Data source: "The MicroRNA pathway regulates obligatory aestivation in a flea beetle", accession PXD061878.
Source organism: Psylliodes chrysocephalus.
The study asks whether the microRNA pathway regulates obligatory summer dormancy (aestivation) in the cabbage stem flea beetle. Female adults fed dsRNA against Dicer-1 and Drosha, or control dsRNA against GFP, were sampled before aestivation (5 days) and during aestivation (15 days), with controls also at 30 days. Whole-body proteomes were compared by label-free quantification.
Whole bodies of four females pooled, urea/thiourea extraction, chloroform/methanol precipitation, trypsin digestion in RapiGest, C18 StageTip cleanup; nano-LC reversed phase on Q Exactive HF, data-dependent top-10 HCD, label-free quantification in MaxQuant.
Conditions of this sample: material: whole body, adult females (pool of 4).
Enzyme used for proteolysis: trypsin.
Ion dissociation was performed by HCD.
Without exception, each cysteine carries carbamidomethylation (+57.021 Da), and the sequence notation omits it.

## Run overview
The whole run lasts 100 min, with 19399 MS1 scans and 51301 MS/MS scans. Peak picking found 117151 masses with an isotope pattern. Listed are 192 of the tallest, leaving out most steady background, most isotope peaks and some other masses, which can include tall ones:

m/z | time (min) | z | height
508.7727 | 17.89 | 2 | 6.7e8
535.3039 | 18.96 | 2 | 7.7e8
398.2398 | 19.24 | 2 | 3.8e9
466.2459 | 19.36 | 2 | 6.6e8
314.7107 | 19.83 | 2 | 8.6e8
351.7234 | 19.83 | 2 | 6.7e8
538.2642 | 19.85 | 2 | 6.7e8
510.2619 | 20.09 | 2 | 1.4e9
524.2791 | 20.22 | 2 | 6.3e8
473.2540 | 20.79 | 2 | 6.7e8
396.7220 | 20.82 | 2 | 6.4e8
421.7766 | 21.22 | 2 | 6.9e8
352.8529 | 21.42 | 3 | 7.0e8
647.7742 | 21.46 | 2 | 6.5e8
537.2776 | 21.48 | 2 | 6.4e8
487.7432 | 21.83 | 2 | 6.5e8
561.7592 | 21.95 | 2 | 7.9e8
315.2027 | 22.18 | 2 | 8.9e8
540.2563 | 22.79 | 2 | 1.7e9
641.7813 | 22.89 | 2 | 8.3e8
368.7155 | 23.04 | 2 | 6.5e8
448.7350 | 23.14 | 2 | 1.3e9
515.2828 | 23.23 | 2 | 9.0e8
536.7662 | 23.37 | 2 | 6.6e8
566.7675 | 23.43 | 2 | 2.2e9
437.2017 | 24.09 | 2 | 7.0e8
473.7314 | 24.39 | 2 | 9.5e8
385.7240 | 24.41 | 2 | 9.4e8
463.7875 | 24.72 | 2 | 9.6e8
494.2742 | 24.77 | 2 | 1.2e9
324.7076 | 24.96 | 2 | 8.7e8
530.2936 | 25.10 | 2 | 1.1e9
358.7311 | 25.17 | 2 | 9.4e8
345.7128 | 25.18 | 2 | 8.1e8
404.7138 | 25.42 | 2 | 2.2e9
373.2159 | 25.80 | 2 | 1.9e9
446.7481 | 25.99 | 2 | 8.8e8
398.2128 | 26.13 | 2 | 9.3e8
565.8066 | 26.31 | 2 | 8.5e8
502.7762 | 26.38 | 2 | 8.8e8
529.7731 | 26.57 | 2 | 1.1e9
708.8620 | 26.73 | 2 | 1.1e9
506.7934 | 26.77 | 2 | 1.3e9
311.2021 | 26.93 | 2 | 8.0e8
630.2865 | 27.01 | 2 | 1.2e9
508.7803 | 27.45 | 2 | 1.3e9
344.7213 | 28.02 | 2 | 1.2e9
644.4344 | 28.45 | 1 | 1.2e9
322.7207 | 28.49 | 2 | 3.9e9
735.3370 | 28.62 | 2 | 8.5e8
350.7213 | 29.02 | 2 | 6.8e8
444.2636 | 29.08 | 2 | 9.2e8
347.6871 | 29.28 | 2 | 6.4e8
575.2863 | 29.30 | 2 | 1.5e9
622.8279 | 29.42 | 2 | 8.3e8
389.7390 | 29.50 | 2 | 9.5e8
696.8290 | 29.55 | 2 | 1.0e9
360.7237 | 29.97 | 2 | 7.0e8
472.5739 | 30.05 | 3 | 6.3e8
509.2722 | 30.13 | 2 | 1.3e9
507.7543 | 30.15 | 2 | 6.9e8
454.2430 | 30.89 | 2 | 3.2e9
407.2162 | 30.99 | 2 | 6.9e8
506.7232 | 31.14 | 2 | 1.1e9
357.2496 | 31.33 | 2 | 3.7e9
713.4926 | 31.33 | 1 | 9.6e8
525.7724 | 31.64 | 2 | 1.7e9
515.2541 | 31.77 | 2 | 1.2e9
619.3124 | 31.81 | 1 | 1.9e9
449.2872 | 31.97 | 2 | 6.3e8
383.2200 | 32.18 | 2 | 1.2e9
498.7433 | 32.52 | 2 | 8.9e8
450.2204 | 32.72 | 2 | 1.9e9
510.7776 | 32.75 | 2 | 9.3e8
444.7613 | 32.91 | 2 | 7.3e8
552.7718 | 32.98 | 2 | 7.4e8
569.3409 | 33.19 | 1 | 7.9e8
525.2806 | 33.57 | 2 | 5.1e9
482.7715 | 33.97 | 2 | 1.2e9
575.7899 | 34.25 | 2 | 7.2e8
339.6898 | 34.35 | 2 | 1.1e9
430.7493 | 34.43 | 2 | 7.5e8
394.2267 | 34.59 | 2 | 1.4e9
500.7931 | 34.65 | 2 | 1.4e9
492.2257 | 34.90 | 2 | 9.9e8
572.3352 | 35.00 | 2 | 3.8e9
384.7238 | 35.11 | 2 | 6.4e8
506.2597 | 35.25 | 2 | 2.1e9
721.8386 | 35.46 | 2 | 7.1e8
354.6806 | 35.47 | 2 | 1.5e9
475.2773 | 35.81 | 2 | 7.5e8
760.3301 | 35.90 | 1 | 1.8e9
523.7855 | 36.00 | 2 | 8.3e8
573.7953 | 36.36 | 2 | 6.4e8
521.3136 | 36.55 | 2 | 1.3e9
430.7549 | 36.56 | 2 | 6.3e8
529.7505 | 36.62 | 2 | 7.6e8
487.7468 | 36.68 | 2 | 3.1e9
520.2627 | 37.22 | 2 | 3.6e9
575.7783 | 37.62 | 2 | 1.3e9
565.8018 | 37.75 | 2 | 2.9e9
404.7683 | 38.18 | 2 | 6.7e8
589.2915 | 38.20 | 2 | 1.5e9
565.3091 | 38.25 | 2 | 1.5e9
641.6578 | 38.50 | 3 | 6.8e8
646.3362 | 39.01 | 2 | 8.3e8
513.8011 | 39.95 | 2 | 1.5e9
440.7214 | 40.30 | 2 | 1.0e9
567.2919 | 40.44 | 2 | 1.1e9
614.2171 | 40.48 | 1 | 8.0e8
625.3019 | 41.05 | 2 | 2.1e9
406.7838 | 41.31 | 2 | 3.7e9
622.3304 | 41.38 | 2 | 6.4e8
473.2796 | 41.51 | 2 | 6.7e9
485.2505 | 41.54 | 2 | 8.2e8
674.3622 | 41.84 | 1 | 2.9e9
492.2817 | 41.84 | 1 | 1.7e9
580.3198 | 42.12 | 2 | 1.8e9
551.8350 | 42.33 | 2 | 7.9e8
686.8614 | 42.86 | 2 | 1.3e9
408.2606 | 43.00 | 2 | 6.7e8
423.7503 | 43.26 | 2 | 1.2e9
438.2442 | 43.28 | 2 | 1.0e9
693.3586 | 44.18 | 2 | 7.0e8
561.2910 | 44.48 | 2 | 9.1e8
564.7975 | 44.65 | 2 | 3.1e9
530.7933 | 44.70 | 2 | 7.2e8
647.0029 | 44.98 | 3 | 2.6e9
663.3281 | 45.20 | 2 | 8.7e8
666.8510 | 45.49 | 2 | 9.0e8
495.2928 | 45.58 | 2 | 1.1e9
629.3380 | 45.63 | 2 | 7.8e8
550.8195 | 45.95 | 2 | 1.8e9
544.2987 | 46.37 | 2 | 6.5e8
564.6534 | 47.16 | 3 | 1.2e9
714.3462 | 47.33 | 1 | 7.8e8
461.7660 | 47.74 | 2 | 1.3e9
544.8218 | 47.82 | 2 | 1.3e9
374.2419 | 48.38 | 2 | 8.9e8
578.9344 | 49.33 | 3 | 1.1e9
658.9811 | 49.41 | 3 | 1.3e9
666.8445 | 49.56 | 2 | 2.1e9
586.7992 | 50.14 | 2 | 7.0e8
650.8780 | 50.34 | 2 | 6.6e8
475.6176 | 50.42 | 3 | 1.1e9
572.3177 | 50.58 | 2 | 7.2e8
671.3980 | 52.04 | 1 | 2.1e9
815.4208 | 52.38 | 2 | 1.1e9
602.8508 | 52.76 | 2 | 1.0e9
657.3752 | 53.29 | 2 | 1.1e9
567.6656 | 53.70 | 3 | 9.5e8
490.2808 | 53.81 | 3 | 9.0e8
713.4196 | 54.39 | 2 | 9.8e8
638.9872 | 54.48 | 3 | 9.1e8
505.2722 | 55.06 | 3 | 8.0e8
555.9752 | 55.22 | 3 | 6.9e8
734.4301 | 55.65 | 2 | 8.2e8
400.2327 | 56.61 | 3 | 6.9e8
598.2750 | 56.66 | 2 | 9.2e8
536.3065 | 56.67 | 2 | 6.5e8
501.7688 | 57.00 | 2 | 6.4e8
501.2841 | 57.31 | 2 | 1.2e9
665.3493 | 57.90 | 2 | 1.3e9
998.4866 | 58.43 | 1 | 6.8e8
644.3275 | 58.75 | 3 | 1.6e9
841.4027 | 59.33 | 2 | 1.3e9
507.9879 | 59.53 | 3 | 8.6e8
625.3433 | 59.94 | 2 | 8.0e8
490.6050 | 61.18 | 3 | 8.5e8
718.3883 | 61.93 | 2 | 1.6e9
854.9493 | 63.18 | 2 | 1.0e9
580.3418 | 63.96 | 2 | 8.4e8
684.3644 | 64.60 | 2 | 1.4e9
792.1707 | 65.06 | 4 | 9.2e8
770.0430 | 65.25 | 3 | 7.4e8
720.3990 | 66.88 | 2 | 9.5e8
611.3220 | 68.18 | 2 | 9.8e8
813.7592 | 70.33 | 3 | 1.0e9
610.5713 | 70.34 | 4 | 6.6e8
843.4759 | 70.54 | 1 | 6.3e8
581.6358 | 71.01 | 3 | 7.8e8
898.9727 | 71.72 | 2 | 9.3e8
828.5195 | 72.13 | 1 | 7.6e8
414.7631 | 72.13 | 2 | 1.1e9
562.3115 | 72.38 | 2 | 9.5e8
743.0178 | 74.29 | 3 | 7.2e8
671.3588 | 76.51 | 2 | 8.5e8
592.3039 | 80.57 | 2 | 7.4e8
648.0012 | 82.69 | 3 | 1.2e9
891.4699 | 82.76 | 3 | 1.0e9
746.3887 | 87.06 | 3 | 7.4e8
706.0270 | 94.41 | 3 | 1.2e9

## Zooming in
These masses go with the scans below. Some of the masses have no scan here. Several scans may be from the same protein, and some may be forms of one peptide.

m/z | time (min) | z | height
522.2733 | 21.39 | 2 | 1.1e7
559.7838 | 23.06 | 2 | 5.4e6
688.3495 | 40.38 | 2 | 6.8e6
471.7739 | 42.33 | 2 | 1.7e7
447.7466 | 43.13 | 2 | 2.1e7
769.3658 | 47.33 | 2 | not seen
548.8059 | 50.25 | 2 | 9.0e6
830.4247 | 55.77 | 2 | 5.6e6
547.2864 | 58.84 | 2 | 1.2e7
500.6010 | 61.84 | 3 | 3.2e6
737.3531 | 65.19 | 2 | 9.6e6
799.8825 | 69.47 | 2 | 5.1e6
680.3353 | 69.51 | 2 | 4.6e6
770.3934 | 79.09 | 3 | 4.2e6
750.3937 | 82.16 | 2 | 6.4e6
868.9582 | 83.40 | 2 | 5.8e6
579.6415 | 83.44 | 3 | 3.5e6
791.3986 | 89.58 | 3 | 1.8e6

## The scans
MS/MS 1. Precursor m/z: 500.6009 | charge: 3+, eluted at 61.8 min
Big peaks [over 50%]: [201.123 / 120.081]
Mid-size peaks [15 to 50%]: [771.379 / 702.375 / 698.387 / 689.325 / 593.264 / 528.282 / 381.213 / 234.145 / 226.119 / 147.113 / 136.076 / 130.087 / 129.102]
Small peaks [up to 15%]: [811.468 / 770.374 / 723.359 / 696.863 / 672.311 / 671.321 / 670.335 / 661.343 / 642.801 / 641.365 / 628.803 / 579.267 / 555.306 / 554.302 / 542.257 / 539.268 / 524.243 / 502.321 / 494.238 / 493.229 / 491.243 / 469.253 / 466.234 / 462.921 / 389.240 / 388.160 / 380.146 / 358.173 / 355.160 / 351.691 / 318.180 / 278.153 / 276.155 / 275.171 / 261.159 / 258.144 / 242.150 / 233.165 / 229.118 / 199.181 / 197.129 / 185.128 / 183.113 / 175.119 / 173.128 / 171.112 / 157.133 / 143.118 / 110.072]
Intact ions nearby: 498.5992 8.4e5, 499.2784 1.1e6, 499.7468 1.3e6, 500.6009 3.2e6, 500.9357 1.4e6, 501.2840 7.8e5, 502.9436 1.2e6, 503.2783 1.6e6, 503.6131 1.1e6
First choice: KNDPSFIGIFFSK, probability 0.99
Assignments: {"120.081": "imm F", "129.102": "y1-H2O", "130.087": "y1-NH3", "147.113": "y1", "226.119": "b2-NH3", "234.145": "y2", "318.180": "int. FIG", "358.173": "b3", "381.213": "y3", "524.243": "b5-H2O", "528.282": "y4", "542.257": "b5", "641.365": "y5", "671.321": "b6-H2O", "689.325": "b6", "698.387": "y6", "811.468": "y7"}

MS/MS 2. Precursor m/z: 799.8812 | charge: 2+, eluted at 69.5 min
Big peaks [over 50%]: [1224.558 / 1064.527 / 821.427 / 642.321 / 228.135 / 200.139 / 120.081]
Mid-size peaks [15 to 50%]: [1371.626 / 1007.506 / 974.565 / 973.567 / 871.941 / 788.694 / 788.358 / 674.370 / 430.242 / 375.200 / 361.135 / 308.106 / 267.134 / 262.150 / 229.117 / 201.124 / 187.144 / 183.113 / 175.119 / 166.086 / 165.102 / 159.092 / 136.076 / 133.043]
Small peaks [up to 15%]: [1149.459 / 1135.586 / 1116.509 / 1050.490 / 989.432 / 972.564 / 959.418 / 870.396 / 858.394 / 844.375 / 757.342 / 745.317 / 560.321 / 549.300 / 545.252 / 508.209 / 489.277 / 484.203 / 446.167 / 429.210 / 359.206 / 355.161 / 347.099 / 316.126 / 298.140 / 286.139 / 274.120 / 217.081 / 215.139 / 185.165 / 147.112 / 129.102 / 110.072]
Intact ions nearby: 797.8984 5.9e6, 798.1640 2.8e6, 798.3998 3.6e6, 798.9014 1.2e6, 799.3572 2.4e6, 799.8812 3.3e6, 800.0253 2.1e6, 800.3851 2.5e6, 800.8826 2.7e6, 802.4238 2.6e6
First choice: NLFCGWFNANLSR, probability 0.99
Assignments: {"120.081": "imm F", "133.043": "imm C(cam)", "159.092": "imm W", "175.119": "y1", "183.113": "int. LS-H2O", "200.139": "a2", "201.124": "int. LS", "228.135": "b2", "262.150": "y2", "308.106": "int. FC", "375.200": "b3", "489.277": "y4", "560.321": "y5", "821.427": "y7", "1007.506": "y8", "1064.527": "y9", "1224.558": "y10", "1371.626": "y11"}

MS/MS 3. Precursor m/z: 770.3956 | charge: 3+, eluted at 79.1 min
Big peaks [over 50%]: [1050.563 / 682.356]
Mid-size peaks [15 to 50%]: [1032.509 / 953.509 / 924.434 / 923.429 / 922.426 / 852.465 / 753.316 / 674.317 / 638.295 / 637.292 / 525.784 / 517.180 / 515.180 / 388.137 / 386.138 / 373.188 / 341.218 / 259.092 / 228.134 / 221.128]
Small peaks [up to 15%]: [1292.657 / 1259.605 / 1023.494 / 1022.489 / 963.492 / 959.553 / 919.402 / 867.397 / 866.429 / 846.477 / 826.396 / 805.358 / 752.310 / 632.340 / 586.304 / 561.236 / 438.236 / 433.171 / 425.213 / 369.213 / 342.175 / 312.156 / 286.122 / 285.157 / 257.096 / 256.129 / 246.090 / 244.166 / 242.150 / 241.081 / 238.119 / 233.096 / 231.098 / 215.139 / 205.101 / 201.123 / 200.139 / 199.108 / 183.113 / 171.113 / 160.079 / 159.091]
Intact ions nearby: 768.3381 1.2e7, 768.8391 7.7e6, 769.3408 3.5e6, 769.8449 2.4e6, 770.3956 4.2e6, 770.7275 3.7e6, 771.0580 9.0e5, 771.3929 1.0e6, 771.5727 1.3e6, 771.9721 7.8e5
First choice: MTAEQIMNLNLPTGIPFQYK, probability 0.99
Assignments: {"205.101": "a2", "233.096": "b2", "238.119": "int. PTG-H2O", "256.129": "int. PTG", "286.122": "b3-H2O", "341.218": "int. LNL", "342.175": "int. NLN", "369.213": "int. LPTG", "373.188": "int. QIM", "433.171": "b4", "438.236": "y3", "525.784": "y9++", "561.236": "b5", "674.317": "b6", "682.356": "y5", "805.358": "b7", "852.465": "y7", "919.402": "b8", "953.509": "y8", "1050.563": "y9", "1259.605": "b11"}

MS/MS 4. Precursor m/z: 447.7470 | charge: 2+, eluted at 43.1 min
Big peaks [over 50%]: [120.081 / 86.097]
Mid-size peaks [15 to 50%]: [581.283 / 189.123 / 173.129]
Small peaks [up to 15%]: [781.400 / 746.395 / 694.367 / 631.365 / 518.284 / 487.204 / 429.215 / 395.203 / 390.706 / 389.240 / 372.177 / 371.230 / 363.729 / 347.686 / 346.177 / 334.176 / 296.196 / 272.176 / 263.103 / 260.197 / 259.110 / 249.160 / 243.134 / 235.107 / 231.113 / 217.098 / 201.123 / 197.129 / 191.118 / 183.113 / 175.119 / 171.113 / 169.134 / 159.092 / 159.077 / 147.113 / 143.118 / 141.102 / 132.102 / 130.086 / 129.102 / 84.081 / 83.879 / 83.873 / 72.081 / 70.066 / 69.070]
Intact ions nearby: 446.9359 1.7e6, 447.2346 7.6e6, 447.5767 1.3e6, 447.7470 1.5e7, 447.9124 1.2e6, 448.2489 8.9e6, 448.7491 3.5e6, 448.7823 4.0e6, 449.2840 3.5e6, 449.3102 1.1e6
First choice: ISLWGYR, probability 0.99
Assignments: {"86.097": "imm L/I", "159.092": "imm W", "173.129": "a2", "175.119": "y1", "183.113": "b2-H2O", "201.123": "b2", "296.196": "b3-H2O", "347.686": "y5++", "395.203": "y3", "581.283": "y4", "694.367": "y5", "781.400": "y6"}

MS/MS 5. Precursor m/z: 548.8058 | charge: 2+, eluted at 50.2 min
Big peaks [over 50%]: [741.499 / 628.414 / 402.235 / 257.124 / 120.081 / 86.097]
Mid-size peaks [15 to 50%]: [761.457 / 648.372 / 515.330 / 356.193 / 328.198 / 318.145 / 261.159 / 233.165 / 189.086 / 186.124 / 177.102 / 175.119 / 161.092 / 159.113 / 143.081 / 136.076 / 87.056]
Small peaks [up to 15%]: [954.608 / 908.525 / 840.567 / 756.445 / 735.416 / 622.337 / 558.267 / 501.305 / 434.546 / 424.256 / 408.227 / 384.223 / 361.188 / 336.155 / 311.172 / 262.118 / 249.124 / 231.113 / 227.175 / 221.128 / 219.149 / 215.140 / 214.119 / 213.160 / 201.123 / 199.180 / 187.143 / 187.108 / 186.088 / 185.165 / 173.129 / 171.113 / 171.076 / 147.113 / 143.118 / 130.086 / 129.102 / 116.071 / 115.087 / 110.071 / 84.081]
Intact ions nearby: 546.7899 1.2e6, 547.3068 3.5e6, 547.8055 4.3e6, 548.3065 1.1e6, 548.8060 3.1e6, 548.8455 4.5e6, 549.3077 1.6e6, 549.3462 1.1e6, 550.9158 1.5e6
First choice: STFLFVPGTK, probability 0.99
Assignments: {"84.081": "imm K-NH3", "86.097": "imm L/I", "120.081": "imm F", "129.102": "y1-H2O", "130.086": "y1-NH3", "147.113": "y1", "161.092": "a2", "171.076": "b2-H2O", "189.086": "b2", "318.145": "b3-H2O", "336.155": "b3", "384.223": "y4-H2O", "402.235": "y4", "408.227": "int. FLF", "501.305": "y5", "648.372": "y6", "761.457": "y7", "908.525": "y8"}
Probably co-isolated: AANVLLINIR (2+, m/z 548.85): b2 143.081, y1 175.119, b3 257.124, b4 356.193, y4 515.330, y5 628.414, y6 741.499, y7 840.567, y8 954.608

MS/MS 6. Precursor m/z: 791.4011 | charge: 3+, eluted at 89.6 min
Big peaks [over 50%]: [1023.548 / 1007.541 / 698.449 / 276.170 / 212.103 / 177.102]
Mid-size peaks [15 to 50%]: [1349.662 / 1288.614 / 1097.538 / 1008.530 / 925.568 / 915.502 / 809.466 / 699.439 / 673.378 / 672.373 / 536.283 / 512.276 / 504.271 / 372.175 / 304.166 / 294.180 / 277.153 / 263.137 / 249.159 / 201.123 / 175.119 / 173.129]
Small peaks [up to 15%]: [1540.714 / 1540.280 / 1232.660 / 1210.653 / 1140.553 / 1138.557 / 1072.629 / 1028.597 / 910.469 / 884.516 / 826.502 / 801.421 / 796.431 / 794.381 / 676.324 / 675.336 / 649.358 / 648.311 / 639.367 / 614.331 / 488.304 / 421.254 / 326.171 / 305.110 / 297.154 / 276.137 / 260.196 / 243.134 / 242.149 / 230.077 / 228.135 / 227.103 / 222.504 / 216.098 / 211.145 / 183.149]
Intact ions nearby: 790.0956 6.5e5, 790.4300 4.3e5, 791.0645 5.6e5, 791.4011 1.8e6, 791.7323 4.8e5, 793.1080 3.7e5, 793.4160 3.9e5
First choice: YLMPLFQQPGGMPNFLDFVR selected as M+2, probability 0.98
Assignments: {"175.119": "y1", "212.103": "int. PGG", "249.159": "a2", "277.153": "b2", "421.254": "y3", "504.271": "y8++", "536.283": "y4", "614.331": "int. PLFQQ", "649.358": "y5", "675.336": "y12++", "794.381": "y14-H2O++", "796.431": "y6", "910.469": "y7", "1007.541": "y8", "1138.557": "y9", "1349.662": "y12"}

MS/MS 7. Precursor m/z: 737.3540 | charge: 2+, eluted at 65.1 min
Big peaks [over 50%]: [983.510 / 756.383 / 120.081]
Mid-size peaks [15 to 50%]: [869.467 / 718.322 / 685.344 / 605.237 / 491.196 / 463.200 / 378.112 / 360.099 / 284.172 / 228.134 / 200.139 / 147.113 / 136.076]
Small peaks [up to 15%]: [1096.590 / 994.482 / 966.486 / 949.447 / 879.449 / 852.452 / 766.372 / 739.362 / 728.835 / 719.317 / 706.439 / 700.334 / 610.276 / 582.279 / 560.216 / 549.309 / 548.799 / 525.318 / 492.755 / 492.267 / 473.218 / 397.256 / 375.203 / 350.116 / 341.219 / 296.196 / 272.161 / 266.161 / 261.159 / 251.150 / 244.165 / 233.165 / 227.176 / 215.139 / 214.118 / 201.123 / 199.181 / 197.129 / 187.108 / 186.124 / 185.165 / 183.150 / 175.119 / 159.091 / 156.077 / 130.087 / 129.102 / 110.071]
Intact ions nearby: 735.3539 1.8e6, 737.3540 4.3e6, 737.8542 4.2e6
First choice: unknown

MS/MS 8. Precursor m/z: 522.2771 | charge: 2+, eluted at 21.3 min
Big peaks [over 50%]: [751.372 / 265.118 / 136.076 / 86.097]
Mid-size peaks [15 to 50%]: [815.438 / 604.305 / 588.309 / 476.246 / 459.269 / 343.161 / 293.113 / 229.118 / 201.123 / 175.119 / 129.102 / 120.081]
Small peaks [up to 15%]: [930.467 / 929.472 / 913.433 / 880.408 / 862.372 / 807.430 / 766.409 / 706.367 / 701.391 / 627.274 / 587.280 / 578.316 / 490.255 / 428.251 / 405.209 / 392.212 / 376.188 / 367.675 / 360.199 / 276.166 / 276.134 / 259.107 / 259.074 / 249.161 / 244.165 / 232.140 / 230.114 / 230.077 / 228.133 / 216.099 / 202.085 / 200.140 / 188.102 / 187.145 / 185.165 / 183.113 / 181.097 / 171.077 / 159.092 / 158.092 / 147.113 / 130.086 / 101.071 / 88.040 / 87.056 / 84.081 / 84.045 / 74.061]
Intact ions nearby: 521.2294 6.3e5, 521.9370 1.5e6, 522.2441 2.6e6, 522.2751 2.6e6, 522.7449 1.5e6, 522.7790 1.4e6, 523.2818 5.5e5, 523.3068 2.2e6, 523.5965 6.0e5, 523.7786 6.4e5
First choice: LDNLEVQGR, probability 0.99
Assignments: {"84.045": "imm E-H2O", "86.097": "imm L/I", "87.056": "imm N", "88.040": "imm D", "101.071": "imm Q", "158.092": "y1-NH3", "175.119": "y1", "201.123": "a2", "229.118": "b2", "232.140": "y2", "343.161": "b3", "360.199": "y3", "459.269": "y4", "588.309": "y5", "701.391": "y6", "815.438": "y7", "913.433": "y8-NH3", "930.467": "y8"}
Probably co-isolated: YEFQAETR (2+, m/z 522.24): y2 276.166, b2 293.113, y3 405.209, y4 476.246, y5 604.305, y6 751.372

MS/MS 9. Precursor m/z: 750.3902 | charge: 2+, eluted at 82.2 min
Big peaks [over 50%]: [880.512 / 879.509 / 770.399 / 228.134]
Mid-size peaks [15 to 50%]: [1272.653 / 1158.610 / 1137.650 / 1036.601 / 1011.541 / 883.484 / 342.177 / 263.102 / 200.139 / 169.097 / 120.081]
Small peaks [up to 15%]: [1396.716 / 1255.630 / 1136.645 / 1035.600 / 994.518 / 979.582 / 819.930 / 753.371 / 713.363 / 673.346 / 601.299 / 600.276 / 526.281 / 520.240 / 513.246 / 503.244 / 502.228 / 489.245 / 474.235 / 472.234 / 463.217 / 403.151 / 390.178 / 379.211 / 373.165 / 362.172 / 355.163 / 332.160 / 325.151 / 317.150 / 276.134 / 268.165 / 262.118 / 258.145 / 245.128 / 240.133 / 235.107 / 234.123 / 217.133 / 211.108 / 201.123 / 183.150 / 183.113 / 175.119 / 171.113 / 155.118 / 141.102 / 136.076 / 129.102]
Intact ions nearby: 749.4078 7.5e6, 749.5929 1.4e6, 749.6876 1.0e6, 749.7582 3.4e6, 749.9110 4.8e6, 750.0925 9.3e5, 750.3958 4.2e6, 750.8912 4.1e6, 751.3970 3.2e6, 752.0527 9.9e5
First choice: NLNFQLPFFGFR, probability 0.99
Assignments: {"120.081": "imm F", "175.119": "y1", "200.139": "a2", "211.108": "b2-NH3", "217.133": "int. PF-CO", "228.134": "b2", "234.123": "int. NF-CO", "245.128": "int. PF", "262.118": "int. NF", "276.134": "int. FQ", "325.151": "b3-NH3", "342.177": "b3", "379.211": "y3", "390.178": "int. NFQ", "489.245": "b4", "526.281": "y4", "600.276": "b5-NH3", "673.346": "y5", "713.363": "b6-NH3", "753.371": "y6-NH3", "770.399": "y6", "883.484": "y7", "994.518": "y8-NH3", "1011.541": "y8", "1158.610": "y9", "1255.630": "y10-NH3", "1272.653": "y10"}
Probably co-isolated: FDVTGVPSFILFR (2+, m/z 749.41): b2 263.102, b3 362.172, b4 463.217, b5 520.240, y7 879.509, y9 1035.600, y10 1136.645

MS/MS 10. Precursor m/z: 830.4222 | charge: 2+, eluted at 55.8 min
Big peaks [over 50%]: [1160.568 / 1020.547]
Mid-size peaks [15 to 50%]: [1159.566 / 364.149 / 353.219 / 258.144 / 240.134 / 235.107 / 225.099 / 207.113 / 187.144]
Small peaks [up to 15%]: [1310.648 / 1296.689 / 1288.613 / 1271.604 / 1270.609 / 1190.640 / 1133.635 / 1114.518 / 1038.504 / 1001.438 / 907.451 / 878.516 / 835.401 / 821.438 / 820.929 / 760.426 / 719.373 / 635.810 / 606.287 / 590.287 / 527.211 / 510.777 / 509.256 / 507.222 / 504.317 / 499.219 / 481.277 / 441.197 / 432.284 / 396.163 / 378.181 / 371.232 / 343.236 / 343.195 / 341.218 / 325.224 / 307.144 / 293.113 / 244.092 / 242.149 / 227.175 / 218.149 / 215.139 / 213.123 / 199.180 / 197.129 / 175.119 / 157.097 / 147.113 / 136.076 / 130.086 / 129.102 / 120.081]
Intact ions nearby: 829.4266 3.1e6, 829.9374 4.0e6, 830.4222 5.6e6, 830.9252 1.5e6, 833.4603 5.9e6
First choice: SFEYLPYSQASVIR, probability 0.90
Assignments: {"120.081": "imm F", "136.076": "imm Y", "175.119": "y1", "207.113": "a2", "235.107": "b2", "240.134": "int. ASV-H2O", "258.144": "int. ASV", "364.149": "b3", "371.232": "int. ASVI", "499.219": "a4", "510.777": "y9++", "527.211": "b4", "760.426": "y7", "1020.547": "y9", "1133.635": "y10", "1296.689": "y11"}
Probably co-isolated: HSGNITFDEIITIAK (2+, m/z 829.94): y1 147.113, y2 218.149, b2 225.099, b4 396.163, y4 432.284, b9 1001.438, b10 1114.518

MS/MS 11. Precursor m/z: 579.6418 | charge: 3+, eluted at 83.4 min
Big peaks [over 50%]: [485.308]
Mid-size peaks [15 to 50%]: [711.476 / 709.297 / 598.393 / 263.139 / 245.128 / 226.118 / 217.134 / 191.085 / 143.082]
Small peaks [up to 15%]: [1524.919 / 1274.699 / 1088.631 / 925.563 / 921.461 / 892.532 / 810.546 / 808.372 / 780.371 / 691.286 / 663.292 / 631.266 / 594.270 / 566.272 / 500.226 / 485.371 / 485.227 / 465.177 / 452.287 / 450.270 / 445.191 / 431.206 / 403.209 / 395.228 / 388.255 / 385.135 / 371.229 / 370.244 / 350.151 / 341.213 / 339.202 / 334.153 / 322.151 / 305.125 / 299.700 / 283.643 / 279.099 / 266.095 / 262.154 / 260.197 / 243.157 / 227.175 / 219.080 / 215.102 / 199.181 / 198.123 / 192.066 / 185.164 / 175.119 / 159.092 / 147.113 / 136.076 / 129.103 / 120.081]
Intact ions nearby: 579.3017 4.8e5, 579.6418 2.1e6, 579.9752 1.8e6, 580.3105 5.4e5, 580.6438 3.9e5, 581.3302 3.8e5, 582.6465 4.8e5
First choice: SMPFWYDVIIPQLK, probability 0.99
Assignments: {"120.081": "imm F", "129.103": "y1-H2O", "136.076": "imm Y", "147.113": "y1", "159.092": "imm W", "191.085": "a2", "198.123": "int. PQ-CO", "199.181": "int. II-CO", "215.102": "int. DV", "217.134": "int. PF-CO", "219.080": "b2", "226.118": "int. PQ", "227.175": "int. II", "243.157": "y4++", "245.128": "int. PF", "260.197": "y2", "279.099": "int. YD", "299.700": "y5++", "334.153": "int. FW", "339.202": "int. IPQ", "350.151": "int. WY", "370.244": "y3-H2O", "371.229": "y3-NH3", "388.255": "y3", "431.206": "int. PFW", "445.191": "b4-H2O", "452.287": "int. IIPQ", "465.177": "int. WYD", "485.308": "y4", "594.270": "int. PFWY", "598.393": "y5", "631.266": "b5-H2O", "709.297": "int. PFWYD", "711.476": "y6", "810.546": "y7", "925.563": "y8", "1088.631": "y9", "1274.699": "y10"}

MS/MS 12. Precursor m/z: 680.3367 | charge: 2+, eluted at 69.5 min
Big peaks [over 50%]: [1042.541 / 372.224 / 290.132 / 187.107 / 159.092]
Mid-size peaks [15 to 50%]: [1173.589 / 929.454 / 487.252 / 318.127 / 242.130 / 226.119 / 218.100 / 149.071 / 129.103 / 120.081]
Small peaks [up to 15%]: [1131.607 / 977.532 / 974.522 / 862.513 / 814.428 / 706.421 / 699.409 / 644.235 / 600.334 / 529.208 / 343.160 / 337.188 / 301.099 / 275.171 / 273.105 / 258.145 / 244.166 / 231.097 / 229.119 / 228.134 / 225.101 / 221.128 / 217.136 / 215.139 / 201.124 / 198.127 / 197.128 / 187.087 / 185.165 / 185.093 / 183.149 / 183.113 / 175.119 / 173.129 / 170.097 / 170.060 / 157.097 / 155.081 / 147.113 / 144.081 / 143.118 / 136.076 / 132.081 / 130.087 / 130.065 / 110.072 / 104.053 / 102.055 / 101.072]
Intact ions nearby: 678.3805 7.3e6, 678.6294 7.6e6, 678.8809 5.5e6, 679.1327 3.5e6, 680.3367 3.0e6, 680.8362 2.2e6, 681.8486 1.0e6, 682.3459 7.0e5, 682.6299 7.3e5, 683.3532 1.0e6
First choice: WMLDDVLDPQK, probability 0.99
Assignments: {"101.072": "imm Q", "104.053": "imm M", "129.103": "y1-H2O", "130.087": "y1-NH3", "147.113": "y1", "159.092": "imm W", "201.124": "int. LD-CO", "226.119": "int. PQ", "229.119": "int. LD", "258.145": "y2-NH3", "275.171": "y2", "290.132": "a2", "318.127": "b2", "372.224": "y3", "487.252": "y4", "600.334": "y5", "699.409": "y6", "814.428": "y7", "929.454": "y8", "1042.541": "y9", "1173.589": "y10"}

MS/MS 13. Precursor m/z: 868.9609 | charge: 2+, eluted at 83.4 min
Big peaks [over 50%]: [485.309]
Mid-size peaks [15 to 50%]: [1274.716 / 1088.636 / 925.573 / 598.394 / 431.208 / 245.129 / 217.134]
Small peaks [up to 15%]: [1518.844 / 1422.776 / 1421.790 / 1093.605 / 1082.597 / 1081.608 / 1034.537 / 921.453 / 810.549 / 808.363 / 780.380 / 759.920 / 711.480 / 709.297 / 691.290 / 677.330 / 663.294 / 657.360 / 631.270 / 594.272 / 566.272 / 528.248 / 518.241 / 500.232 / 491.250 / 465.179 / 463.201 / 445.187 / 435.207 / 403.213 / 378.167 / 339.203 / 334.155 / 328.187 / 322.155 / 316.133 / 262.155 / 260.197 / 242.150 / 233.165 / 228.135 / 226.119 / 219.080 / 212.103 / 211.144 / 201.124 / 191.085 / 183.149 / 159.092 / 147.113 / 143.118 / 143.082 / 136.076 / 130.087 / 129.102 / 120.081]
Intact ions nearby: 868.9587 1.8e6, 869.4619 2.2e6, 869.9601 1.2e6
Same neutral mass as scan 11, at another charge and at about the same time. Recurring here: scan 11's y2, y4, y5, y6, y7, y8, y9 and y10.
First choice: SMPFWYDVIIPQLK, probability 0.99
Assignments: {"120.081": "imm F", "129.102": "y1-H2O", "130.087": "y1-NH3", "136.076": "imm Y", "147.113": "y1", "159.092": "imm W", "183.149": "int. IP-CO", "191.085": "a2", "211.144": "int. IP", "217.134": "int. PF-CO", "219.080": "b2", "226.119": "int. PQ", "242.150": "int. QL", "245.129": "int. PF", "260.197": "y2", "316.133": "b3", "328.187": "int. DVI", "334.155": "int. FW", "339.203": "int. IPQ", "378.167": "int. YDV", "431.208": "int. PFW", "435.207": "a4", "445.187": "b4-H2O", "463.201": "b4", "465.179": "int. WYD", "485.309": "y4", "491.250": "int. YDVI", "594.272": "int. PFWY", "598.394": "y5", "631.270": "b5-H2O", "709.297": "int. PFWYD", "711.480": "y6", "759.920": "y12++", "808.363": "int. PFWYDV", "810.549": "y7", "925.573": "y8", "1088.636": "y9", "1274.716": "y10", "1421.790": "y11", "1518.844": "y12"}

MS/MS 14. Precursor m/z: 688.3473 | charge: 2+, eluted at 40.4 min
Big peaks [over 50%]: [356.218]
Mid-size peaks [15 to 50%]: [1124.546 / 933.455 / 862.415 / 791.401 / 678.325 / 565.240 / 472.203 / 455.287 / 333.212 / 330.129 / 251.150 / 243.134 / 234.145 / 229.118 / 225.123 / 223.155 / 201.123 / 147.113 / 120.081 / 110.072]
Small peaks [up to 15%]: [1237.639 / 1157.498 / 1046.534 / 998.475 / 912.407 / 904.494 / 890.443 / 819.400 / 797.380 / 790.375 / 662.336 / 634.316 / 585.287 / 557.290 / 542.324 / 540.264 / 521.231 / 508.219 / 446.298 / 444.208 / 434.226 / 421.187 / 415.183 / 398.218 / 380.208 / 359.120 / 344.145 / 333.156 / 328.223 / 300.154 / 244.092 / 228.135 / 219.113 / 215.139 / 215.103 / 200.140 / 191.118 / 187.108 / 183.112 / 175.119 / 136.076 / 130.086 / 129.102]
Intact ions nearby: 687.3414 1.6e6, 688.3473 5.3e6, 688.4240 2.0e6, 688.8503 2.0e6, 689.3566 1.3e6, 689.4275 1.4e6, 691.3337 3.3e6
First choice: IDENILLGSCNK, probability 0.99
Assignments: {"129.102": "y1-H2O", "130.086": "y1-NH3", "147.113": "y1", "201.123": "a2", "229.118": "b2", "359.120": "int. DEN", "421.187": "y3", "444.208": "a4", "472.203": "b4", "508.219": "y4", "557.290": "a5", "565.240": "y5", "585.287": "b5", "678.325": "y6", "791.401": "y7", "904.494": "y8"}

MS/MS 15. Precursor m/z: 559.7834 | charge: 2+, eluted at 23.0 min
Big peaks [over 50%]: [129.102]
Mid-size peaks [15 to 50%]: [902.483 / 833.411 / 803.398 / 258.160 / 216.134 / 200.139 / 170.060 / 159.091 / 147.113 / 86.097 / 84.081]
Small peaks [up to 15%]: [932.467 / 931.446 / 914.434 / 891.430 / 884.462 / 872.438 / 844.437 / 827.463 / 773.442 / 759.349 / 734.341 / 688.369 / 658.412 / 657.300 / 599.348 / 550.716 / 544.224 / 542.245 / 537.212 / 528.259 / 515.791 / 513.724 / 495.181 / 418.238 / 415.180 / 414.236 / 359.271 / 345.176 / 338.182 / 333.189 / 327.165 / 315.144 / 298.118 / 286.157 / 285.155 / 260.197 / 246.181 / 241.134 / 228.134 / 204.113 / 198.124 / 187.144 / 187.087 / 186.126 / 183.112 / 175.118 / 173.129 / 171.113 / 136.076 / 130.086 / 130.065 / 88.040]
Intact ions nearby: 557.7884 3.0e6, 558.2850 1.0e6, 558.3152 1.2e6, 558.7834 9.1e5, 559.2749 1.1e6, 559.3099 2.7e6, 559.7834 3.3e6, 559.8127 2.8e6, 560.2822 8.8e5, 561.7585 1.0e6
First choice: DIEGEDTLVK, probability 0.80
Assignments: {"84.081": "imm K-NH3", "86.097": "imm L/I", "88.040": "a1", "129.102": "y1-H2O", "130.086": "y1-NH3", "147.113": "y1", "246.181": "y2", "415.180": "b4", "544.224": "b5", "872.438": "y8-H2O"}
Probably co-isolated: SKEDALDIVK (2+, m/z 559.31): b2 216.134, b3 345.176, y6 658.412, b7 759.349, y7 773.442, y8 902.483

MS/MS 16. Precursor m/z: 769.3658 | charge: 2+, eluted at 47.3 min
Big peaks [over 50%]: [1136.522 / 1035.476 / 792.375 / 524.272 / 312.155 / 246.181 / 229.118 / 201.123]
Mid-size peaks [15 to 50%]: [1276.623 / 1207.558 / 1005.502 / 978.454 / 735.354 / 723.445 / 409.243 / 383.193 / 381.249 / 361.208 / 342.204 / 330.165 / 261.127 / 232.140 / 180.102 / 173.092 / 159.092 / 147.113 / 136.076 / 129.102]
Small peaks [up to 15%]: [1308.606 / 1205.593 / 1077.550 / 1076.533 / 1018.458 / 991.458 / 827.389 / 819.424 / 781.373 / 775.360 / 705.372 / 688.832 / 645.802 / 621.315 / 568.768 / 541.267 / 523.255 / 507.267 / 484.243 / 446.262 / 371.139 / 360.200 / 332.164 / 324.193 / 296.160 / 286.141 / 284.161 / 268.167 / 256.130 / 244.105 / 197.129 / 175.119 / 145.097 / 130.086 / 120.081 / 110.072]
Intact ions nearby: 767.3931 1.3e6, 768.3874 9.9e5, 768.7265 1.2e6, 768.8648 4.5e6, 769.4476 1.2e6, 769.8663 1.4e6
First choice: DLTATGWGNNFQGR selected as M+1, probability 0.99
Assignments: {"120.081": "imm F", "145.097": "int. TA-CO", "159.092": "imm W", "173.092": "int. TA", "175.119": "y1", "201.123": "a2", "229.118": "b2", "232.140": "y2", "312.155": "b3-H2O", "330.165": "b3", "360.200": "y3", "383.193": "b4-H2O", "484.243": "b5-H2O", "507.267": "y4", "541.267": "b6-H2O", "568.768": "y10++", "621.315": "y5", "645.802": "y12-H2O++", "735.354": "y6", "792.375": "y7", "978.454": "y8", "1018.458": "y9-NH3", "1035.476": "y9", "1136.522": "y10", "1207.558": "y11", "1308.606": "y12"}

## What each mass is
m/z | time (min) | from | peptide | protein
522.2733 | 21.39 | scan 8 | LDNLEVQGR | Protein mesh (A0A9P0CWR4)
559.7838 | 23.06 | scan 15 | DIEGEDTLVK (uncertain) | -
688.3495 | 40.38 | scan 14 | IDENILLGSCNK | Protein mesh (A0A9P0CWR4)
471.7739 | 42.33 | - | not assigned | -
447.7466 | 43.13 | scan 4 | ISLWGYR | Protein mesh (A0A9P0CWR4)
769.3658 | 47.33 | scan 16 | DLTATGWGNNFQGR selected as M+1 | Protein mesh (A0A9P0CWR4)
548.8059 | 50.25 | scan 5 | STFLFVPGTK | Protein mesh (A0A9P0CWR4)
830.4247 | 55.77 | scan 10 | SFEYLPYSQASVIR | Protein mesh (A0A9P0CWR4)
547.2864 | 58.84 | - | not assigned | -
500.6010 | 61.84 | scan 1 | KNDPSFIGIFFSK | Protein mesh (A0A9P0CWR4)
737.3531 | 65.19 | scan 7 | not assigned | -
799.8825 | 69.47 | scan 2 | NLFCGWFNANLSR | Phosphoglycerate mutase (A0A9P0D8Z8)
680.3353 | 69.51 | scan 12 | WMLDDVLDPQK | Protein mesh (A0A9P0CWR4)
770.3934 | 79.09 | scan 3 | MTAEQIMNLNLPTGIPFQYK | Phosphoglycerate mutase (A0A9P0D8Z8)
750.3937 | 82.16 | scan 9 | NLNFQLPFFGFR | Protein mesh (A0A9P0CWR4)
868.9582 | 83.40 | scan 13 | SMPFWYDVIIPQLK | Phosphoglycerate mutase (A0A9P0D8Z8)
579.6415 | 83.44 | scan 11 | SMPFWYDVIIPQLK | Phosphoglycerate mutase (A0A9P0D8Z8)
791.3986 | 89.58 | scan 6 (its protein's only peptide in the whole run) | YLMPLFQQPGGMPNFLDFVR selected as M+2 | CBM21 domain-containing protein (A0A9P0G9M7) (rests on one peptide)

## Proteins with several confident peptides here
- Scans 1, 4, 5, 8, 9, 10, 12, 14 and 16: 9 peptides of Protein mesh (PSYICH_LOCUS6866, A0A9P0CWR4). These scans cover residues 63-74, 109-121, 258-285, 290-301, 434-440, 732-740, 899-909 and 1013-1022 of its 1251 residues.
- Scans 2, 3, 11 and 13: 3 peptides of Phosphoglycerate mutase (PSYICH_LOCUS14035, A0A9P0D8Z8). These scans cover residues 36-48, 180-193 and 217-236 of its 270 residues.